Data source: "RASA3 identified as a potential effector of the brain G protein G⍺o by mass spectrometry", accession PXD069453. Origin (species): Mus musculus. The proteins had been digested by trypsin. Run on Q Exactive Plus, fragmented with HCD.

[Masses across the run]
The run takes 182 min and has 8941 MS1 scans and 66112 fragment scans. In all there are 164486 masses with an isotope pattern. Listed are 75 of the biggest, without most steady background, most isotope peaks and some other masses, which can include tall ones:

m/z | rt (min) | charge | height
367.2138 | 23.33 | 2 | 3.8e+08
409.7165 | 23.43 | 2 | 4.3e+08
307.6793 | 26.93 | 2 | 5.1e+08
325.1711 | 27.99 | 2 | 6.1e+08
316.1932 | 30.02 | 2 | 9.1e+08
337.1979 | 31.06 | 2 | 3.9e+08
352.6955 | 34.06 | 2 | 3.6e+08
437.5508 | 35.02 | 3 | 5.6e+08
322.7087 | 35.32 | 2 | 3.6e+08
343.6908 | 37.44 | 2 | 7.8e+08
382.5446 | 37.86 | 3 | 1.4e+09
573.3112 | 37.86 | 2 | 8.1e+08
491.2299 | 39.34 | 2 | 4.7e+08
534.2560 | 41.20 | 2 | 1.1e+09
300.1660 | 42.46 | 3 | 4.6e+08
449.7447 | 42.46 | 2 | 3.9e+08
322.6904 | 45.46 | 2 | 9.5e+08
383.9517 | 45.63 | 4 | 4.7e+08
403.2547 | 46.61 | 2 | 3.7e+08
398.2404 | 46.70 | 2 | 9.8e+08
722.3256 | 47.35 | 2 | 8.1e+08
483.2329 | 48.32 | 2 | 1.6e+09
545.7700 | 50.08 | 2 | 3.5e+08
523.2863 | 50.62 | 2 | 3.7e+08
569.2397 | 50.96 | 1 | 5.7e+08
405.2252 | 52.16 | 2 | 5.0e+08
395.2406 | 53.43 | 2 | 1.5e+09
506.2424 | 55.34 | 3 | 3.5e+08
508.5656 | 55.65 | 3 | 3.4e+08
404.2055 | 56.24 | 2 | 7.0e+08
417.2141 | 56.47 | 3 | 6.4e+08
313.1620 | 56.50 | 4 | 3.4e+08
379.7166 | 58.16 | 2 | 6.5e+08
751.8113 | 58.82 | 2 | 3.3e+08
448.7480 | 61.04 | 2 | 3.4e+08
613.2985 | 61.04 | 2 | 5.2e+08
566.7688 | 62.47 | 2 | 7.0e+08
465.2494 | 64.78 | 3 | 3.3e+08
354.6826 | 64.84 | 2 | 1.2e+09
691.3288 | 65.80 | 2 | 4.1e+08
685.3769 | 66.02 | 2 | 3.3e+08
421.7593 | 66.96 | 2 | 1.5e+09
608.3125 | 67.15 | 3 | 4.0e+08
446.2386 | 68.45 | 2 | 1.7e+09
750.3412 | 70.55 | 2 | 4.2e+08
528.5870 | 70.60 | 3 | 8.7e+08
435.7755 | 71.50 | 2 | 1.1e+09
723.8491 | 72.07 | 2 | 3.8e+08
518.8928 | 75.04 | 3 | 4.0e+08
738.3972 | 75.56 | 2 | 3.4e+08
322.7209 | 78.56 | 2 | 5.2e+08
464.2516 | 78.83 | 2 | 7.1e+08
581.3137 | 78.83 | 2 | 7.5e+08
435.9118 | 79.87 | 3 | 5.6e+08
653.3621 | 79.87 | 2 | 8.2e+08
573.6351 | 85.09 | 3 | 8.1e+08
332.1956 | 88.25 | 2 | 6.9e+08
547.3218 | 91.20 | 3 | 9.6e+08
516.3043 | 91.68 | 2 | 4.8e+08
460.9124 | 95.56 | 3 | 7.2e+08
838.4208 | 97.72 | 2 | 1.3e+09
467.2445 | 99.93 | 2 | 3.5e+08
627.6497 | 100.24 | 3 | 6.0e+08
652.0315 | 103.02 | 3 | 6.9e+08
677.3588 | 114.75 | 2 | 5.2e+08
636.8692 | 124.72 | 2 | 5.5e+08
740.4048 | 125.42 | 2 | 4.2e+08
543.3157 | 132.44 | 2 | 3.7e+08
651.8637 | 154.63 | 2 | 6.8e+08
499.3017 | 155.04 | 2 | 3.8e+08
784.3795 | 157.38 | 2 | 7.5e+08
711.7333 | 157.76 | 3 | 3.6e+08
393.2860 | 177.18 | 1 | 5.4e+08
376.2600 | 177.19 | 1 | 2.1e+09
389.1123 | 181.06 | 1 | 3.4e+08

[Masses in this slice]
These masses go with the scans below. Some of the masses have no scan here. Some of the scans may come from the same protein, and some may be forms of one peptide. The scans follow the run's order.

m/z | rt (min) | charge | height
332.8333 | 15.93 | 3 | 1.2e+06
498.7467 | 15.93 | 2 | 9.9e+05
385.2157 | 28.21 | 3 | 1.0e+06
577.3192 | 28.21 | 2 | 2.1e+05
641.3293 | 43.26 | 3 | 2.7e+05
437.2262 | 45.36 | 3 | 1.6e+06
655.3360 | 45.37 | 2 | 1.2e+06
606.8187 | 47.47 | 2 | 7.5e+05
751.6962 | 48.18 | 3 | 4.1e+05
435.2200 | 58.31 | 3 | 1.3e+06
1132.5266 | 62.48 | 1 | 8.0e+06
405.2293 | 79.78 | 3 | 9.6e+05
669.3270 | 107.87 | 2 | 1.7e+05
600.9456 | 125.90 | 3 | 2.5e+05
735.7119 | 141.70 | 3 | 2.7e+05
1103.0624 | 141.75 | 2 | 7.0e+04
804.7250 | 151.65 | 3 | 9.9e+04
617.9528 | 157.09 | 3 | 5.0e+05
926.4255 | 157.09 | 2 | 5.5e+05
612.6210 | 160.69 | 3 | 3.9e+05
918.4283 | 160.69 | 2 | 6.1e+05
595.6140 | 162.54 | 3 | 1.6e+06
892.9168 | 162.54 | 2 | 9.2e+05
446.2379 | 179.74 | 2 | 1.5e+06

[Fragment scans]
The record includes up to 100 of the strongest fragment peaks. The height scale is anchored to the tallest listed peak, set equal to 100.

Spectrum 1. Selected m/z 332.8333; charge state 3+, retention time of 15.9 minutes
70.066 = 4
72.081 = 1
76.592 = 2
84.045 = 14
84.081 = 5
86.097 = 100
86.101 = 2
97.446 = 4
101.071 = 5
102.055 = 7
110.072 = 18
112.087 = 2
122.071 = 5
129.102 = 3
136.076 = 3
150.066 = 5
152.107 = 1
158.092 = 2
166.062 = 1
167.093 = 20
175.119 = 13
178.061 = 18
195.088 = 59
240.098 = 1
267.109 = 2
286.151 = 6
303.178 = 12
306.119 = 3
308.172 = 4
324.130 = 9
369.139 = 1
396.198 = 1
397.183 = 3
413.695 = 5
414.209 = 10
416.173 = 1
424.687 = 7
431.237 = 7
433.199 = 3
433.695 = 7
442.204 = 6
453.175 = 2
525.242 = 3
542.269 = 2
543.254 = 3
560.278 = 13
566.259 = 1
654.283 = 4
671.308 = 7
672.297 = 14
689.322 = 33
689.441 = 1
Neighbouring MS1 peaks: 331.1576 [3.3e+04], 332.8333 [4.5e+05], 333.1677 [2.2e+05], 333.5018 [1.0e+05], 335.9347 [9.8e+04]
Ions assigned: 175.119 [y1 +R] | 303.178 [y2 +Q] | 431.237 [y3 +Q] | 560.278 [y4 +E] | 689.322 [y5 +E] | 413.695 [y6++ +H] | 442.204 [y7++ +G] | 308.172 [b3 +LGH] | 566.259 [b5 +EE] | 158.092 [y1-NH3] | 286.151 [y2-NH3] | 414.209 [y3-NH3] | 542.269 [y4-H2O] | 543.254 [y4-NH3] | 671.308 [y5-H2O] | 672.297 [y5-NH3] | 433.199 [y7-H2O++] | 433.695 [y7-NH3++] | 167.093 [GH-CO internal] | 195.088 [GH internal] | 267.109 [HE internal] | 306.119 [GHE-H2O internal] | 324.130 [GHE internal] | 453.175 [GHEE internal] | 84.045 [Imm-E-H2O] | 86.097 [Imm-L/I] | 101.071 [Imm-Q] | 102.055 [Imm-E] | 110.072 [Imm-H] | 112.087 [Imm-R-NH3]
Top hit: LGHEEQQR
Confidence: almost certain

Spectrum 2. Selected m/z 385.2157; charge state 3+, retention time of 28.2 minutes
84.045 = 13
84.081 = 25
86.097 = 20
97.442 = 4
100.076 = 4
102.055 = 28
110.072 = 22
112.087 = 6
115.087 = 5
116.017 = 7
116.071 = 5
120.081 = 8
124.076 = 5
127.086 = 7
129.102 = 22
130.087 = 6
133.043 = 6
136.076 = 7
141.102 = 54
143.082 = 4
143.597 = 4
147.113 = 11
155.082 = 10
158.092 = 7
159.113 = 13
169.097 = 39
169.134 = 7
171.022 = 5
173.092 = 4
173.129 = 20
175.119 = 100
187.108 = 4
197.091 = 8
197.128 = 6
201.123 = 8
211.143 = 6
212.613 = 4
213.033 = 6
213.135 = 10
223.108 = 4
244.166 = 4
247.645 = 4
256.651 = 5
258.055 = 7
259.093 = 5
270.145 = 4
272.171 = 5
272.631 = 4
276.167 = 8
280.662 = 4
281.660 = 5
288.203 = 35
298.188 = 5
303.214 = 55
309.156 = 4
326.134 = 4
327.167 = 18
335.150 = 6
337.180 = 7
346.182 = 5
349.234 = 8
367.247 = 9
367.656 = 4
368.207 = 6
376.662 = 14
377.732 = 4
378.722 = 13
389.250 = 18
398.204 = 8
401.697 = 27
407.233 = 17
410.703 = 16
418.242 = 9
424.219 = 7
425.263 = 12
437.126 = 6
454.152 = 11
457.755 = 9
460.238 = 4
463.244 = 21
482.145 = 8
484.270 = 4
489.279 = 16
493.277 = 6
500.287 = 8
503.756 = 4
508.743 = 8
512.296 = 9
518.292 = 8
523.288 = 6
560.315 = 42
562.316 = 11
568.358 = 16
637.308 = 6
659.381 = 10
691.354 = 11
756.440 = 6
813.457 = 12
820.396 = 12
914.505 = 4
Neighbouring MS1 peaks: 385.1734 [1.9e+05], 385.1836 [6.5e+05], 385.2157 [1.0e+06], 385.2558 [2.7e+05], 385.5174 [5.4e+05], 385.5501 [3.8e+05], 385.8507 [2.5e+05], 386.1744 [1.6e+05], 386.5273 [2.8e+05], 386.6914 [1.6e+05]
Ions assigned: 175.119 [y1 +R] | 303.214 [y2 +K] | 418.242 [y3 +D] | 489.279 [y4 +A] | 560.315 [y5 +A] | 280.662 [y5++] | 659.381 [y6 +V] | 756.440 [y7 +P] | 378.722 [y7++] | 813.457 [y8 +G] | 407.233 [y8++] | 914.505 [y9 +T] | 457.755 [y9++] | 493.277 [y10++ +A] | 169.097 [b2 +AP] | 398.204 [b5 +ATG] | 158.092 [y1-NH3] | 143.597 [y2-NH3++] | 484.270 [y10-H2O++] | 141.102 [a2] | 270.145 [PAT internal] | 327.167 [PATG internal] | 424.219 [PATGP internal] | 523.288 [PATGPV internal] | 84.081 [Imm-K-NH3] | 112.087 [Imm-R-NH3]
Top hit: APATGPVAADKR
Confidence: almost certain
Further peaks fit a co-eluting peptide: M[+15.9949]SVEEVC[+57.0215]RK, 3+, precursor 385.18. Ions: 147.113 [y1] | 463.244 [y3] | 562.316 [y4] | 691.354 [y5] | 820.396 [y6]

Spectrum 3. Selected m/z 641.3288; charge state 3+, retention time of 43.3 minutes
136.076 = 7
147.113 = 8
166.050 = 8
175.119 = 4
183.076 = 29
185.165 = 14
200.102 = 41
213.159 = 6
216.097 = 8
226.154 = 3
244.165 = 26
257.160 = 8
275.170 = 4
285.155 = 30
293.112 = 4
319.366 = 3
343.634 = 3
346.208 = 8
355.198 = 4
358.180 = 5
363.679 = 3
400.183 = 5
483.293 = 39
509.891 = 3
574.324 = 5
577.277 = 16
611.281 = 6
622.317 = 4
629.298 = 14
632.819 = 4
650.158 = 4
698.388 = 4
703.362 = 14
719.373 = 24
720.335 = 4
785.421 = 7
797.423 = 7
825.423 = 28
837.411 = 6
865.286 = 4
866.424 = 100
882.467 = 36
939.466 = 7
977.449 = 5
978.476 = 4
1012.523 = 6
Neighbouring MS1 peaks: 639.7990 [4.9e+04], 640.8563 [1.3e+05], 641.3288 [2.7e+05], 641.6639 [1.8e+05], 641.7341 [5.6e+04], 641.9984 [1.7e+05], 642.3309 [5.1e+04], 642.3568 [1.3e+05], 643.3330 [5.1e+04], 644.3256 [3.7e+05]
Ions assigned: 147.113 [y1 +K] | 483.293 [y5] | 698.388 [y7 +SQ] | 785.421 [y8 +S] | 882.467 [y9 +P] | 358.180 [b3 +NSR] | 629.298 [b6 +PSS] | 363.679 [b7++ +P] | 825.423 [b8 +V] | 939.466 [b9 +N] | 720.335 [b14++] | 611.281 [b6-H2O] | 797.423 [a8] | 400.183 [NTPS internal]
Top hit: NSRPSSPVNTPSSQPPAAK
Confidence: almost certain

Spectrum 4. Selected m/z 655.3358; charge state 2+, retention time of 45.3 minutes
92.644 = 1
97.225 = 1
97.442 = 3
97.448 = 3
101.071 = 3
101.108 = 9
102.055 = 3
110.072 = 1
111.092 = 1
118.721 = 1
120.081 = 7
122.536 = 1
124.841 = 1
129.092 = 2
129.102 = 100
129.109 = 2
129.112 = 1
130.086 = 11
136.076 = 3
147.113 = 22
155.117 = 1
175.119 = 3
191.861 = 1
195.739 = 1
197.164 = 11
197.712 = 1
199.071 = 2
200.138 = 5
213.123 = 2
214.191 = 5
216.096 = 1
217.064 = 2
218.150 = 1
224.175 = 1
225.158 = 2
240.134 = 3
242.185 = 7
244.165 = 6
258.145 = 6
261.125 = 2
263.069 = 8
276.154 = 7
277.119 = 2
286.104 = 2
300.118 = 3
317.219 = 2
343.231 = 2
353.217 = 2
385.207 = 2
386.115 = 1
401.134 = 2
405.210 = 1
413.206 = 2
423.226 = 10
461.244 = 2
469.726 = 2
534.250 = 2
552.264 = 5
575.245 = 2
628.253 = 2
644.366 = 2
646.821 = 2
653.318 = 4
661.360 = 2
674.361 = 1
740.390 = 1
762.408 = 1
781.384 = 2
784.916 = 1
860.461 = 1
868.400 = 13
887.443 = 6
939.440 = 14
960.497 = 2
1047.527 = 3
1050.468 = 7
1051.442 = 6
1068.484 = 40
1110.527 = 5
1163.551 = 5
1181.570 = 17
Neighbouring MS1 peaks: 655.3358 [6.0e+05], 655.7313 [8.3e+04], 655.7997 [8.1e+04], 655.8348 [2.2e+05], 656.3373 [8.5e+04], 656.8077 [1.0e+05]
Ions assigned: 147.113 [y1 +K] | 276.154 [y2 +E] | 423.226 [y3 +F] | 552.264 [y4 +E] | 653.318 [y5 +T] | 781.384 [y6 +Q] | 868.400 [y7 +S] | 939.440 [y8 +A] | 1068.484 [y9 +E] | 1181.570 [y10 +I] | 242.185 [b2 +KI] | 887.443 [b8] | 1163.551 [b10 +FE] | 129.102 [y1-H2O] | 130.086 [y1-NH3] | 258.145 [y2-H2O] | 405.210 [y3-H2O] | 534.250 [y4-H2O] | 1050.468 [y9-H2O] | 1051.442 [y9-NH3] | 224.175 [b2-H2O] | 225.158 [b2-NH3] | 353.217 [b3-H2O] | 740.390 [b7-H2O] | 101.108 [a1] | 214.191 [a2] | 343.231 [a3] | 646.821 [prec-NH3++] | 216.096 [SQ internal] | 277.119 [EF internal] | 101.071 [Imm-Q] | 102.055 [Imm-E] | 120.081 [Imm-F]
Top hit: KIEASQTEFEK
Confidence: almost certain

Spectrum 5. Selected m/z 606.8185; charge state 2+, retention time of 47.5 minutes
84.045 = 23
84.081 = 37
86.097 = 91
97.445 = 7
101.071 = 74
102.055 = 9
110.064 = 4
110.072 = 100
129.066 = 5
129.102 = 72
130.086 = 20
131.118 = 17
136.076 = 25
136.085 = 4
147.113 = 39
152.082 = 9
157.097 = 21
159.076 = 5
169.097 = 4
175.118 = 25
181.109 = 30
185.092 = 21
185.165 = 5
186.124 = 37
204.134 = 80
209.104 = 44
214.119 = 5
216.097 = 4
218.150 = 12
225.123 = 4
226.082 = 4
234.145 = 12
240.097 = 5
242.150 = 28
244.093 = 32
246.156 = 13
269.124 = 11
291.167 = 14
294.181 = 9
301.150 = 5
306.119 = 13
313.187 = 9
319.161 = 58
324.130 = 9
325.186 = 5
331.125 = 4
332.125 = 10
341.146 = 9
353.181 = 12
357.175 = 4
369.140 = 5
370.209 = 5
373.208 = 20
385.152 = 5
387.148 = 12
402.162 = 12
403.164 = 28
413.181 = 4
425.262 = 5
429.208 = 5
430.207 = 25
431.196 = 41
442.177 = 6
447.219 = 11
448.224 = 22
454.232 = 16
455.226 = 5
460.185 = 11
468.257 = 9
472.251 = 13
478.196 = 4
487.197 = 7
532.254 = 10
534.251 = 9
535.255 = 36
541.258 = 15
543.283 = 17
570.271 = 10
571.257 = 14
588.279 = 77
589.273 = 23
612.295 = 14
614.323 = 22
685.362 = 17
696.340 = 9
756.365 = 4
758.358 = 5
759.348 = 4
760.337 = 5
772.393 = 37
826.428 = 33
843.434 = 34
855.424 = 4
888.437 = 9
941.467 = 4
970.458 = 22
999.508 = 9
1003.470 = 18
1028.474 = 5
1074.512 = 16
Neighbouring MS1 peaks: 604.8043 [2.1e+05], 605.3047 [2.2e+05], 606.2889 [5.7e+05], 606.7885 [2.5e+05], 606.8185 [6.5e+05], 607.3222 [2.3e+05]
Ions assigned: 175.118 [y1 +R] | 246.156 [y2 +A] | 472.251 [y4 +PE] | 543.283 [y5 +A] | 614.323 [y6 +A] | 685.362 [y7 +A] | 772.393 [y8 +S] | 843.434 [y9 +A] | 129.066 [b2 +AG] | 242.150 [b3 +L] | 370.209 [b4 +Q] | 455.226 [y4-NH3] | 353.181 [b4-NH3] | 101.071 [a2] | 214.119 [AAA internal] | 301.150 [ASAA internal] | 313.187 [LQA internal] | 84.045 [Imm-E-H2O] | 86.097 [Imm-L/I] | 102.055 [Imm-E]
Top hit: AGLQASAAAPEAR
Confidence: almost certain

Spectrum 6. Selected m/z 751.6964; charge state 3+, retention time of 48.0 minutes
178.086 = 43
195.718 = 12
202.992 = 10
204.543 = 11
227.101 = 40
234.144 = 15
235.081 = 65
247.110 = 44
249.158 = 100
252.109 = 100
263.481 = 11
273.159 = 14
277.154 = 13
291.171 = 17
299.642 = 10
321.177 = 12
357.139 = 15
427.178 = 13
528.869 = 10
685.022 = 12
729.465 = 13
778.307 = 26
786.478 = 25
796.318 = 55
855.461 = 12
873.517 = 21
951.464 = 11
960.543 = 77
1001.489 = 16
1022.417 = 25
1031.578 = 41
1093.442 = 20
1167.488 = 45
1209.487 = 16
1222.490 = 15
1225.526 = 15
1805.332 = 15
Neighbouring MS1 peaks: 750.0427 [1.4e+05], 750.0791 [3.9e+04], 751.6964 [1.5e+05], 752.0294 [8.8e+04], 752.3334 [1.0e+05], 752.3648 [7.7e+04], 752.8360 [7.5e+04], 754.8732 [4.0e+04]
Ions assigned: 729.465 [y8] | 786.478 [y9 +G] | 873.517 [y10 +S] | 960.543 [y11 +S] | 1031.578 [y12 +A] | 1001.489 [y22++] | 252.109 [b2 +NH] | 247.110 [b5++ +PGS] | 796.318 [b8 +DTS] | 1022.417 [b10 +PE] | 1093.442 [b11 +A] | 1222.490 [b12 +E] | 235.081 [b2-NH3] | 778.307 [b8-H2O] | 227.101 [PE internal] | 357.139 [PGSD internal] | 427.178 [PEAE internal]
Top hit: NHPGSDTSPEAEASSGGGGVALKK
Confidence: highly likely

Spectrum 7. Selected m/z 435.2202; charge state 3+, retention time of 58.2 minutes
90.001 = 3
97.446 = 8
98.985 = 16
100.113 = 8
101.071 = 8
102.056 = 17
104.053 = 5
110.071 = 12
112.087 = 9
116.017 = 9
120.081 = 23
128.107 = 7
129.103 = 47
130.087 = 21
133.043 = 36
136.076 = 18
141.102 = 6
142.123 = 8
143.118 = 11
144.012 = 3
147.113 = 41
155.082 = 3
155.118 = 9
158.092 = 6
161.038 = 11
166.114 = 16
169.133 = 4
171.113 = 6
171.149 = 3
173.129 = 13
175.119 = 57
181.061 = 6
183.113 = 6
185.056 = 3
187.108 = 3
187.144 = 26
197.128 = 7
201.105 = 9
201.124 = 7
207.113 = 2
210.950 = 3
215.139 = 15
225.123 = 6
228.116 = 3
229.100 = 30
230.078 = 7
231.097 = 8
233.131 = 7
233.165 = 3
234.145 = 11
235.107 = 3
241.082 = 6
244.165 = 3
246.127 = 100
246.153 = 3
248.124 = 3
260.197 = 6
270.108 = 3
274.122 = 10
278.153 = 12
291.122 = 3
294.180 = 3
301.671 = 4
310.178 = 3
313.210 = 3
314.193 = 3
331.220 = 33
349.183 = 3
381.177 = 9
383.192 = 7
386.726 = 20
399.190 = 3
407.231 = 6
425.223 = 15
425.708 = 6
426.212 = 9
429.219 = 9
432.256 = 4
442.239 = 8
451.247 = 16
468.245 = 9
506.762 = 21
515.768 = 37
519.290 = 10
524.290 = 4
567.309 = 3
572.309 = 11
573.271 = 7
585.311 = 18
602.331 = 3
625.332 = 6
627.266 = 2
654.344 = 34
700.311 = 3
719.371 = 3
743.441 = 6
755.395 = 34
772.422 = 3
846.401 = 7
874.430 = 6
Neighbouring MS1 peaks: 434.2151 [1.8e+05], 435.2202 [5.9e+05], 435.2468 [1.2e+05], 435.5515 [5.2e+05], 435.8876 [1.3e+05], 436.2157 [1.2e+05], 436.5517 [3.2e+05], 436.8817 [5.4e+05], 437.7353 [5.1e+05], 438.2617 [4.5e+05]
Ions assigned: 175.119 [y1 +R] | 331.220 [y2 +R] | 166.114 [y2++] | 602.331 [y5 +GVD] | 301.671 [y5++] | 386.726 [y7++ +GL] | 451.247 [y8++ +E] | 515.768 [y9++ +E] | 572.309 [y10++ +L] | 274.122 [b2 +C[+57.0215]L] | 158.092 [y1-NH3] | 313.210 [y2-H2O] | 314.193 [y2-NH3] | 585.311 [y5-NH3] | 442.239 [y8-H2O++] | 506.762 [y9-H2O++] | 133.043 [a1] | 246.127 [a2] | 429.219 [prec-H2O+++] | 102.056 [Imm-E] | 112.087 [Imm-R-NH3]
Top hit: C[+57.0215]LEEGLGVDRR
Confidence: almost certain

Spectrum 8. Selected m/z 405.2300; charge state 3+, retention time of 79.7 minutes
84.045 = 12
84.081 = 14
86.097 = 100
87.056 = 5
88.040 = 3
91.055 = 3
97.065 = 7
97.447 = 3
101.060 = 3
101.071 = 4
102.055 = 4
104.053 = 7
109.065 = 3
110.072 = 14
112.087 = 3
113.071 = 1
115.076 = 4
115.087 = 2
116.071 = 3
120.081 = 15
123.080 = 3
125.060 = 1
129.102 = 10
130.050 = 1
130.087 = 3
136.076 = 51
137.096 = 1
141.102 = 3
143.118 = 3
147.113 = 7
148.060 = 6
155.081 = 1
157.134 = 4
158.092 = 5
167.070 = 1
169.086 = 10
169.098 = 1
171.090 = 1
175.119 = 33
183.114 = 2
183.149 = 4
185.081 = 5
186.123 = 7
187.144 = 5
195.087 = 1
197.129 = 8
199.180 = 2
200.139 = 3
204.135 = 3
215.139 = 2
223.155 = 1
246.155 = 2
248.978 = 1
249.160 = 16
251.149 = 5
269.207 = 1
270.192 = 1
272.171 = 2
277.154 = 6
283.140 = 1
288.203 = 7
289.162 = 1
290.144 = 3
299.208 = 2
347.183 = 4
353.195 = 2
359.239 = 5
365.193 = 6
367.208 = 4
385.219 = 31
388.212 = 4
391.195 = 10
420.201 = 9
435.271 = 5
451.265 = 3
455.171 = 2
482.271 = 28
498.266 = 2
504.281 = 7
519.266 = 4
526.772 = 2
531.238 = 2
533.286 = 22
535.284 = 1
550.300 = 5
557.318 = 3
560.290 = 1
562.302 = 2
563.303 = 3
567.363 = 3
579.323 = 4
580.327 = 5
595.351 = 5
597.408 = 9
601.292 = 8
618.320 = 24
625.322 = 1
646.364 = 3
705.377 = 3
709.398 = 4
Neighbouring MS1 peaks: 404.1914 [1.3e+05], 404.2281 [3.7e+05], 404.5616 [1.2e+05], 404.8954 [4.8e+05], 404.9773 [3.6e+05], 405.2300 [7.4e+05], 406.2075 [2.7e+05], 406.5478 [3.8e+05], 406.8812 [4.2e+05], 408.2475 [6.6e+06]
Ions assigned: none made
Top hit: not identified

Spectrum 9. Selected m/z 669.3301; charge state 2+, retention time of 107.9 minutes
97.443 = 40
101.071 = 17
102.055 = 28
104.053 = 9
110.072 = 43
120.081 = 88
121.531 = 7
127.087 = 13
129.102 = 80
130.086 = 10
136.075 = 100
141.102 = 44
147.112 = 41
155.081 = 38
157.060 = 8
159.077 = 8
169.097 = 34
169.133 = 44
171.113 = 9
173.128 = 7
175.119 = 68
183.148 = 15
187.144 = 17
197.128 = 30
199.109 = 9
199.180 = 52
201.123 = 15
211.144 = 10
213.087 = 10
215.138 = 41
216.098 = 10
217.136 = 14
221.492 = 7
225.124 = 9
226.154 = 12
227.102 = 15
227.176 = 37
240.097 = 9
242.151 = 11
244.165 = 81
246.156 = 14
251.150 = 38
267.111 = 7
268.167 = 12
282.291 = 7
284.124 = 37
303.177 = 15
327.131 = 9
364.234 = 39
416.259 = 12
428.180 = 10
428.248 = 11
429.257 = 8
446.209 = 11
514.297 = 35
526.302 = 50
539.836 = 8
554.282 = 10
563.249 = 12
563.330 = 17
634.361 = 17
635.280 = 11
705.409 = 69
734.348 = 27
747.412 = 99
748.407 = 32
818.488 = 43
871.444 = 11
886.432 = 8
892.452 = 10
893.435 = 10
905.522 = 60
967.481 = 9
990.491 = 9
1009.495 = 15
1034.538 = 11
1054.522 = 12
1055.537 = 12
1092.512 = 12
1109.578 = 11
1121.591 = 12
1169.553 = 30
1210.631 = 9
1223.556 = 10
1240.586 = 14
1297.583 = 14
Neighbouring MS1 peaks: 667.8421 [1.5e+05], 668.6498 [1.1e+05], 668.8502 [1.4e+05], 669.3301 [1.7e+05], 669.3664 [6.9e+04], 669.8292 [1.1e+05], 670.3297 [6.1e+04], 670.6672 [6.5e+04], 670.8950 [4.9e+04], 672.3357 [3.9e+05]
Ions assigned: 175.119 [y1 +R] | 246.156 [y2 +A] | 303.177 [y3 +G] | 416.259 [y4 +L] | 747.412 [y7 +PAY] | 967.481 [y9 +GY] | 1054.522 [y10 +S] | 1169.553 [y11 +D] | 1240.586 [y12 +A] | 169.097 [b2 +PA] | 284.124 [b3 +D] | 428.180 [b5 +SG] | 1092.512 [b11] | 893.435 [y8-NH3] | 1223.556 [y12-NH3] | 141.102 [a2] | 242.151 [LGA internal] | 136.075 [Imm-Y]
Top hit: PADSGYPAYLGAR
Confidence: almost certain

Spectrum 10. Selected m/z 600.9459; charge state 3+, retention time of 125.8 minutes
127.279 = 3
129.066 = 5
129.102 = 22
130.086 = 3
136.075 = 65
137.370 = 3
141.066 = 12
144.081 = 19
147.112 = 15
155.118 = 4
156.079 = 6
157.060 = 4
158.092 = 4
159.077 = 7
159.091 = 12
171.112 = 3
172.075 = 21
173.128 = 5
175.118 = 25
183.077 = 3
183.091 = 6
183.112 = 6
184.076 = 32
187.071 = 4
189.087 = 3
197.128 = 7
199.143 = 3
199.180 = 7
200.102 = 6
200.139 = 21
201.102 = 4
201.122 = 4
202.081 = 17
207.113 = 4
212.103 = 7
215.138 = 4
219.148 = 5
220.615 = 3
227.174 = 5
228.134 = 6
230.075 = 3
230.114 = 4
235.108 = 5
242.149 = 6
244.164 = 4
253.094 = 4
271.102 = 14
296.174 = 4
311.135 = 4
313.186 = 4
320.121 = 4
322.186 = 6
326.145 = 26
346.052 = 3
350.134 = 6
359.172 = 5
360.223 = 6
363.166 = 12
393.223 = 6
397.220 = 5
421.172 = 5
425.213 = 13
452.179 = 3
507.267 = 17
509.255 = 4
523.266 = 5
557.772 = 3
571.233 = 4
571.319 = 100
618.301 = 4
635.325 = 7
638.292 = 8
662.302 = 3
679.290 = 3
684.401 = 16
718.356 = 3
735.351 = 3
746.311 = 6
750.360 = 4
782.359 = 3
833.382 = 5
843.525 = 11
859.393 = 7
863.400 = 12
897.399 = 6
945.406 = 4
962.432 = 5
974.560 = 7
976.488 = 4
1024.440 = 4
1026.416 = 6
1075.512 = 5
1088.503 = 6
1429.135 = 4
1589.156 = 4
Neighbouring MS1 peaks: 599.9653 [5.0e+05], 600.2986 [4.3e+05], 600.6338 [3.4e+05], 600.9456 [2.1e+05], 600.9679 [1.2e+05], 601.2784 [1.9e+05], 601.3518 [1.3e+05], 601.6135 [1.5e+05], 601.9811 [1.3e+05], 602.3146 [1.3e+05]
Ions assigned: 175.118 [y1 +R] | 322.186 [y2 +F] | 393.223 [y3 +A] | 507.267 [y4 +N] | 635.325 [y5 +Q] | 782.359 [y6 +M[+15.9949]] | 187.071 [b2 +AD] | 350.134 [b3 +Y] | 421.172 [b4 +A] | 158.092 [y1-NH3] | 618.301 [y5-NH3] | 718.356 [y6-CH4SO] | 833.382 [y7-CH4SO] | 962.432 [y8-CH4SO] | 1075.512 [y9-CH4SO] | 159.077 [a2] | 313.186 [AQL internal] | 363.166 [YAQ internal] | 136.075 [Imm-Y]
Top hit: ADYAQLLEDM[+15.9949]QNAFR
Confidence: almost certain

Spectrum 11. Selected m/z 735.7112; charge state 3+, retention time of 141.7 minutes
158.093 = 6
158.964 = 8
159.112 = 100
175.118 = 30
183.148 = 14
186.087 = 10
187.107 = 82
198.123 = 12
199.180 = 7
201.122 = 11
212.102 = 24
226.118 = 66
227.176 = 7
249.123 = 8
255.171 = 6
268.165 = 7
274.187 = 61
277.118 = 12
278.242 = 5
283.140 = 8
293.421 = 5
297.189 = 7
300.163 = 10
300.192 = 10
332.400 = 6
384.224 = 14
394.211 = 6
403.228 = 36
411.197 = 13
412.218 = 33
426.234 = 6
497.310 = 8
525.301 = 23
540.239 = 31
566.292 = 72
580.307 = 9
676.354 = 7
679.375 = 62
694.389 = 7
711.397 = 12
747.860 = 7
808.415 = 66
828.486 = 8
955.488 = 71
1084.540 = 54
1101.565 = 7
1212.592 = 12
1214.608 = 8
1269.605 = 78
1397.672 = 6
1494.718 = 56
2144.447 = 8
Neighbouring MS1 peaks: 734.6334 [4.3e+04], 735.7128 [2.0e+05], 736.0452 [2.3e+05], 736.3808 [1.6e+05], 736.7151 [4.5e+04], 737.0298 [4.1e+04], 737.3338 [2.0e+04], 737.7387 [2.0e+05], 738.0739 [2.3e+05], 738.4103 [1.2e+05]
Ions assigned: 175.118 [y1 +R] | 274.187 [y2 +V] | 403.228 [y3 +E] | 566.292 [y4 +Y] | 679.375 [y5 +L] | 808.415 [y6 +E] | 955.488 [y7 +F] | 1084.540 [y8 +E] | 1212.592 [y9 +Q] | 1269.605 [y10 +G] | 1397.672 [y11 +Q] | 1494.718 [y12 +P] | 747.860 [y12++] | 187.107 [b2 +SV] | 300.192 [b3 +L] | 711.397 [b8] | 158.093 [y1-NH3] | 426.234 [b5-H2O] | 580.307 [b7-H2O] | 159.112 [a2] | 186.087 [QG internal] | 198.123 [PQ-CO internal] | 201.122 [LS internal] | 212.102 [GGP internal] | 226.118 [PQ internal] | 249.123 [EF-CO internal] | 268.165 [GPL internal] | 277.118 [EF internal] | 283.140 [PQG internal] | 411.197 [PQGQ internal] | 540.239 [PQGQE internal]
Top hit: SVLSGGPLPQGQEFELYEVR
Confidence: almost certain

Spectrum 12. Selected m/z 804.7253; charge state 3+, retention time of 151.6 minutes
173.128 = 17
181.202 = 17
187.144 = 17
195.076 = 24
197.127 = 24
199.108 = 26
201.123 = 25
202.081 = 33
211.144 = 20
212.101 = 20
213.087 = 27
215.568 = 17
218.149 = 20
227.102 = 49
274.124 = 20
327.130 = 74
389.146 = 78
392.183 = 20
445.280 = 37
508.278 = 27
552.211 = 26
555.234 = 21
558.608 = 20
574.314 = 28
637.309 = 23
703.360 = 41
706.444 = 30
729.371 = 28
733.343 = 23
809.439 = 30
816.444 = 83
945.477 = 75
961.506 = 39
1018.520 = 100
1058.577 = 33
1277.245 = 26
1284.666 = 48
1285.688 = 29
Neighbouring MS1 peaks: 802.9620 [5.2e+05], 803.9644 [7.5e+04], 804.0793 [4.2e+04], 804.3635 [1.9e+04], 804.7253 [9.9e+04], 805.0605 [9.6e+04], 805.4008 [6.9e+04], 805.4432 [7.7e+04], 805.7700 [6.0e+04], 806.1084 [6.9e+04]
Ions assigned: 218.149 [y2 +AK] | 445.280 [y4 +LN] | 574.314 [y5 +E] | 703.360 [y6 +E] | 816.444 [y7 +L] | 945.477 [y8 +E] | 1058.577 [y9 +L] | 1284.666 [y11 +PE] | 274.124 [b2 +LC[+57.0215]] | 389.146 [b3 +D] | 201.123 [y2-NH3] | 392.183 [DLY internal] | 552.211 [C[+57.0215]DLY internal]
Top hit: LC[+57.0215]DLYYVNSPELELEELNAK
Confidence: almost certain

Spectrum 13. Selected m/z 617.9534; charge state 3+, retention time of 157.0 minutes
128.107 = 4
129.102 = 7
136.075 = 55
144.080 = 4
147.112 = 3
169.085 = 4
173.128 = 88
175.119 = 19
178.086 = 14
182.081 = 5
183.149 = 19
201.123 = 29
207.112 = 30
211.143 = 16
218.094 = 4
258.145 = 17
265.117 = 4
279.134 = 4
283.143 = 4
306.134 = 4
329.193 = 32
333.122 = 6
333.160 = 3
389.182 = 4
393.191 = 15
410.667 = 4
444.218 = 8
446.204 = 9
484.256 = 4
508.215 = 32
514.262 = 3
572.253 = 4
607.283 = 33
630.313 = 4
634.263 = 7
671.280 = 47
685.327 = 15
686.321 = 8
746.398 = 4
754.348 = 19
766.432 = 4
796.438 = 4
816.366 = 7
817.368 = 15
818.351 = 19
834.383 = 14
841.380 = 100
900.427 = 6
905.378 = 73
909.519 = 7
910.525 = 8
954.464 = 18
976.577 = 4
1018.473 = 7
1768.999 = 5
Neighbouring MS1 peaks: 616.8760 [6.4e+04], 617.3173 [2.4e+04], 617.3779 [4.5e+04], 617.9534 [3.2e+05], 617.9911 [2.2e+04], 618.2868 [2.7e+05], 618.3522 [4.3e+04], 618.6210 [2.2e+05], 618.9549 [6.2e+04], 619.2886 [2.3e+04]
Ions assigned: 175.119 [y1 +R] | 393.191 [y3 +M[+15.9949]A] | 508.215 [y4 +D] | 671.280 [y5 +Y] | 818.351 [y6 +F] | 905.378 [y7 +S] | 1018.473 [y8 +I] | 201.123 [b2 +TV] | 258.145 [b3 +G] | 389.182 [b4 +M] | 834.383 [b8] | 329.193 [y3-CH4SO] | 444.218 [y4-CH4SO] | 607.283 [y5-CH4SO] | 754.348 [y6-CH4SO] | 841.380 [y7-CH4SO] | 954.464 [y8-CH4SO] | 484.256 [b5-H2O] | 685.327 [b7-H2O] | 686.321 [b7-NH3] | 816.366 [b8-H2O] | 817.368 [b8-NH3] | 173.128 [a2] | 333.122 [SNM internal] | 446.204 [MLSN internal] | 136.075 [Imm-Y]
Top hit: TVGMLSNMISFYDM[+15.9949]AR
Confidence: almost certain

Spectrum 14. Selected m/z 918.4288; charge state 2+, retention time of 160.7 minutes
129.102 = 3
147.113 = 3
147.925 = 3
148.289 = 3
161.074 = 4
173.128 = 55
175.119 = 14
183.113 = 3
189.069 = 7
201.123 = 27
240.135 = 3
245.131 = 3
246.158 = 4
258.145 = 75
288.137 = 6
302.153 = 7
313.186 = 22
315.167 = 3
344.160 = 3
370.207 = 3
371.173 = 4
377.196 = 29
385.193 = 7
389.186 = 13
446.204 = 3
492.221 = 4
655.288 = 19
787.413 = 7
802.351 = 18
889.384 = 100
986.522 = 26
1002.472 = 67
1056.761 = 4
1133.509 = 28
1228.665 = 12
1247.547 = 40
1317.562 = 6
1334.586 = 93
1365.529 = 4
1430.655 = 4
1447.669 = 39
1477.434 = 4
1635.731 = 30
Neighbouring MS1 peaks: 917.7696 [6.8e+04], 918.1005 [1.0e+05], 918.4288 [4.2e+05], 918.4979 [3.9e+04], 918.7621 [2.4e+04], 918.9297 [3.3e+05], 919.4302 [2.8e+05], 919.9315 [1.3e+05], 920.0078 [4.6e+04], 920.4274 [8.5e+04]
Against scan 13, the neutral mass is about 16.00 Da lighter. The peaks in common include scan 13's b2, b3, b4 and y1. Shifted by that mass: that scan's y3 to 377.196, y4 to 492.221, y5 to 655.288, y6 to 802.351, y7 to 889.384.
Ions assigned: 175.119 [y1 +R] | 246.158 [y2 +A] | 377.196 [y3 +M] | 492.221 [y4 +D] | 655.288 [y5 +Y] | 802.351 [y6 +F] | 889.384 [y7 +S] | 1002.472 [y8 +I] | 1133.509 [y9 +M] | 1247.547 [y10 +N] | 1334.586 [y11 +S] | 1447.669 [y12 +L] | 1635.731 [y14 +GM] | 201.123 [b2 +TV] | 258.145 [b3 +G] | 389.186 [b4 +M] | 1317.562 [y11-NH3] | 1430.655 [y12-NH3] | 183.113 [b2-H2O] | 240.135 [b3-H2O] | 371.173 [b4-H2O] | 173.128 [a2] | 161.074 [GM-CO internal] | 189.069 [GM internal] | 245.131 [ML internal] | 288.137 [VGM internal] | 302.153 [GML internal] | 315.167 [LSN internal] | 446.204 [MLSN internal]
Top hit: TVGMLSNMISFYDMAR
Confidence: almost certain

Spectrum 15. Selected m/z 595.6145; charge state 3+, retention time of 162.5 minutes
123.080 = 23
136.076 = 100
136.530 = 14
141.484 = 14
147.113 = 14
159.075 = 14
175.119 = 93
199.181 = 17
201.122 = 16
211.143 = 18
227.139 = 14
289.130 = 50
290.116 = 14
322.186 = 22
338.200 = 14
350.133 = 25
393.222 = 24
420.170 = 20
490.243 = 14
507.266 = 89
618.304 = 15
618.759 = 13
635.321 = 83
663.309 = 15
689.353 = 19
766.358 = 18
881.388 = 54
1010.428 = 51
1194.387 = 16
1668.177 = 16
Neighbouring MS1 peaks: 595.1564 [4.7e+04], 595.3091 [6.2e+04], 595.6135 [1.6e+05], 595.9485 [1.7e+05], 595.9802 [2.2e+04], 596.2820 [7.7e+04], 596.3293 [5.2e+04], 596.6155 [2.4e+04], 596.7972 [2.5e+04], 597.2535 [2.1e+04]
Relative to scan 10, the neutral mass is about 15.99 Da lighter. Shared peaks include that scan's b3, y1, y2, y3, y4 and y5. Moved by the same mass: scan 10's y6 to 766.358.
Ions assigned: 175.119 [y1 +R] | 322.186 [y2 +F] | 393.222 [y3 +A] | 507.266 [y4 +N] | 635.321 [y5 +Q] | 766.358 [y6 +M] | 881.388 [y7 +D] | 1010.428 [y8 +E] | 350.133 [b3 +ADY] | 490.243 [y4-NH3] | 618.304 [y5-NH3] | 159.075 [a2] | 136.076 [Imm-Y]
Top hit: ADYAQLLEDMQNAFR
Confidence: almost certain

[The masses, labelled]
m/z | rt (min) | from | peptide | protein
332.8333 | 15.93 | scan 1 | LGHEEQQR | Rcn2
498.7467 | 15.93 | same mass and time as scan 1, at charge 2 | LGHEEQQR | Rcn2
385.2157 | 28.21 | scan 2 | APATGPVAADKR | Hcn1
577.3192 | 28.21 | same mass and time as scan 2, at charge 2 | APATGPVAADKR | Hcn1
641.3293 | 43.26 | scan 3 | NSRPSSPVNTPSSQPPAAK | Enah
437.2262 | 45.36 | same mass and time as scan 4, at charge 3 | KIEASQTEFEK | Sec31a
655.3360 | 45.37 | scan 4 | KIEASQTEFEK | Sec31a
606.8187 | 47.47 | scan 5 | AGLQASAAAPEAR | Ampd2
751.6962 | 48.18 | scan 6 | NHPGSDTSPEAEASSGGGGVALKK | Slc7a8
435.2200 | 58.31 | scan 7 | C[+57.0215]LEEGLGVDRR | Slc1a6
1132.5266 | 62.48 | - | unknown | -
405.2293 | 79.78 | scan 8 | unknown | -
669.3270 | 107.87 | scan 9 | PADSGYPAYLGAR | Atp6v1a
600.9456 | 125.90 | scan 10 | ADYAQLLEDM[+15.9949]QNAFR | Atp6v1a
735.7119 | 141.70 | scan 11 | SVLSGGPLPQGQEFELYEVR | Ca8
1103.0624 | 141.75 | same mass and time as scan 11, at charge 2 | SVLSGGPLPQGQEFELYEVR | Ca8
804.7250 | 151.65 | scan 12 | LC[+57.0215]DLYYVNSPELELEELNAK | Pdk1
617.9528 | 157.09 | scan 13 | TVGMLSNMISFYDM[+15.9949]AR | Atp6v1a
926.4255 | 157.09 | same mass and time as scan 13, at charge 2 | TVGMLSNMISFYDM[+15.9949]AR | Atp6v1a
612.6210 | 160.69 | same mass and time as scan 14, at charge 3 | TVGMLSNMISFYDMAR | Atp6v1a
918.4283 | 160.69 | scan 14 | TVGMLSNMISFYDMAR | Atp6v1a
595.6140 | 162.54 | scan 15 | ADYAQLLEDMQNAFR | Atp6v1a
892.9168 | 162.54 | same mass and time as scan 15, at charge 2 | ADYAQLLEDMQNAFR | Atp6v1a
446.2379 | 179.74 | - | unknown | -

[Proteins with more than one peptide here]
- Scans 9, 10, 13, 14 and 15: 3 peptides of V-type proton ATPase catalytic subunit A (Atp6v1a, P50516). These scans cover residues 369-381, 537-552 and 599-613 of its 617 residues.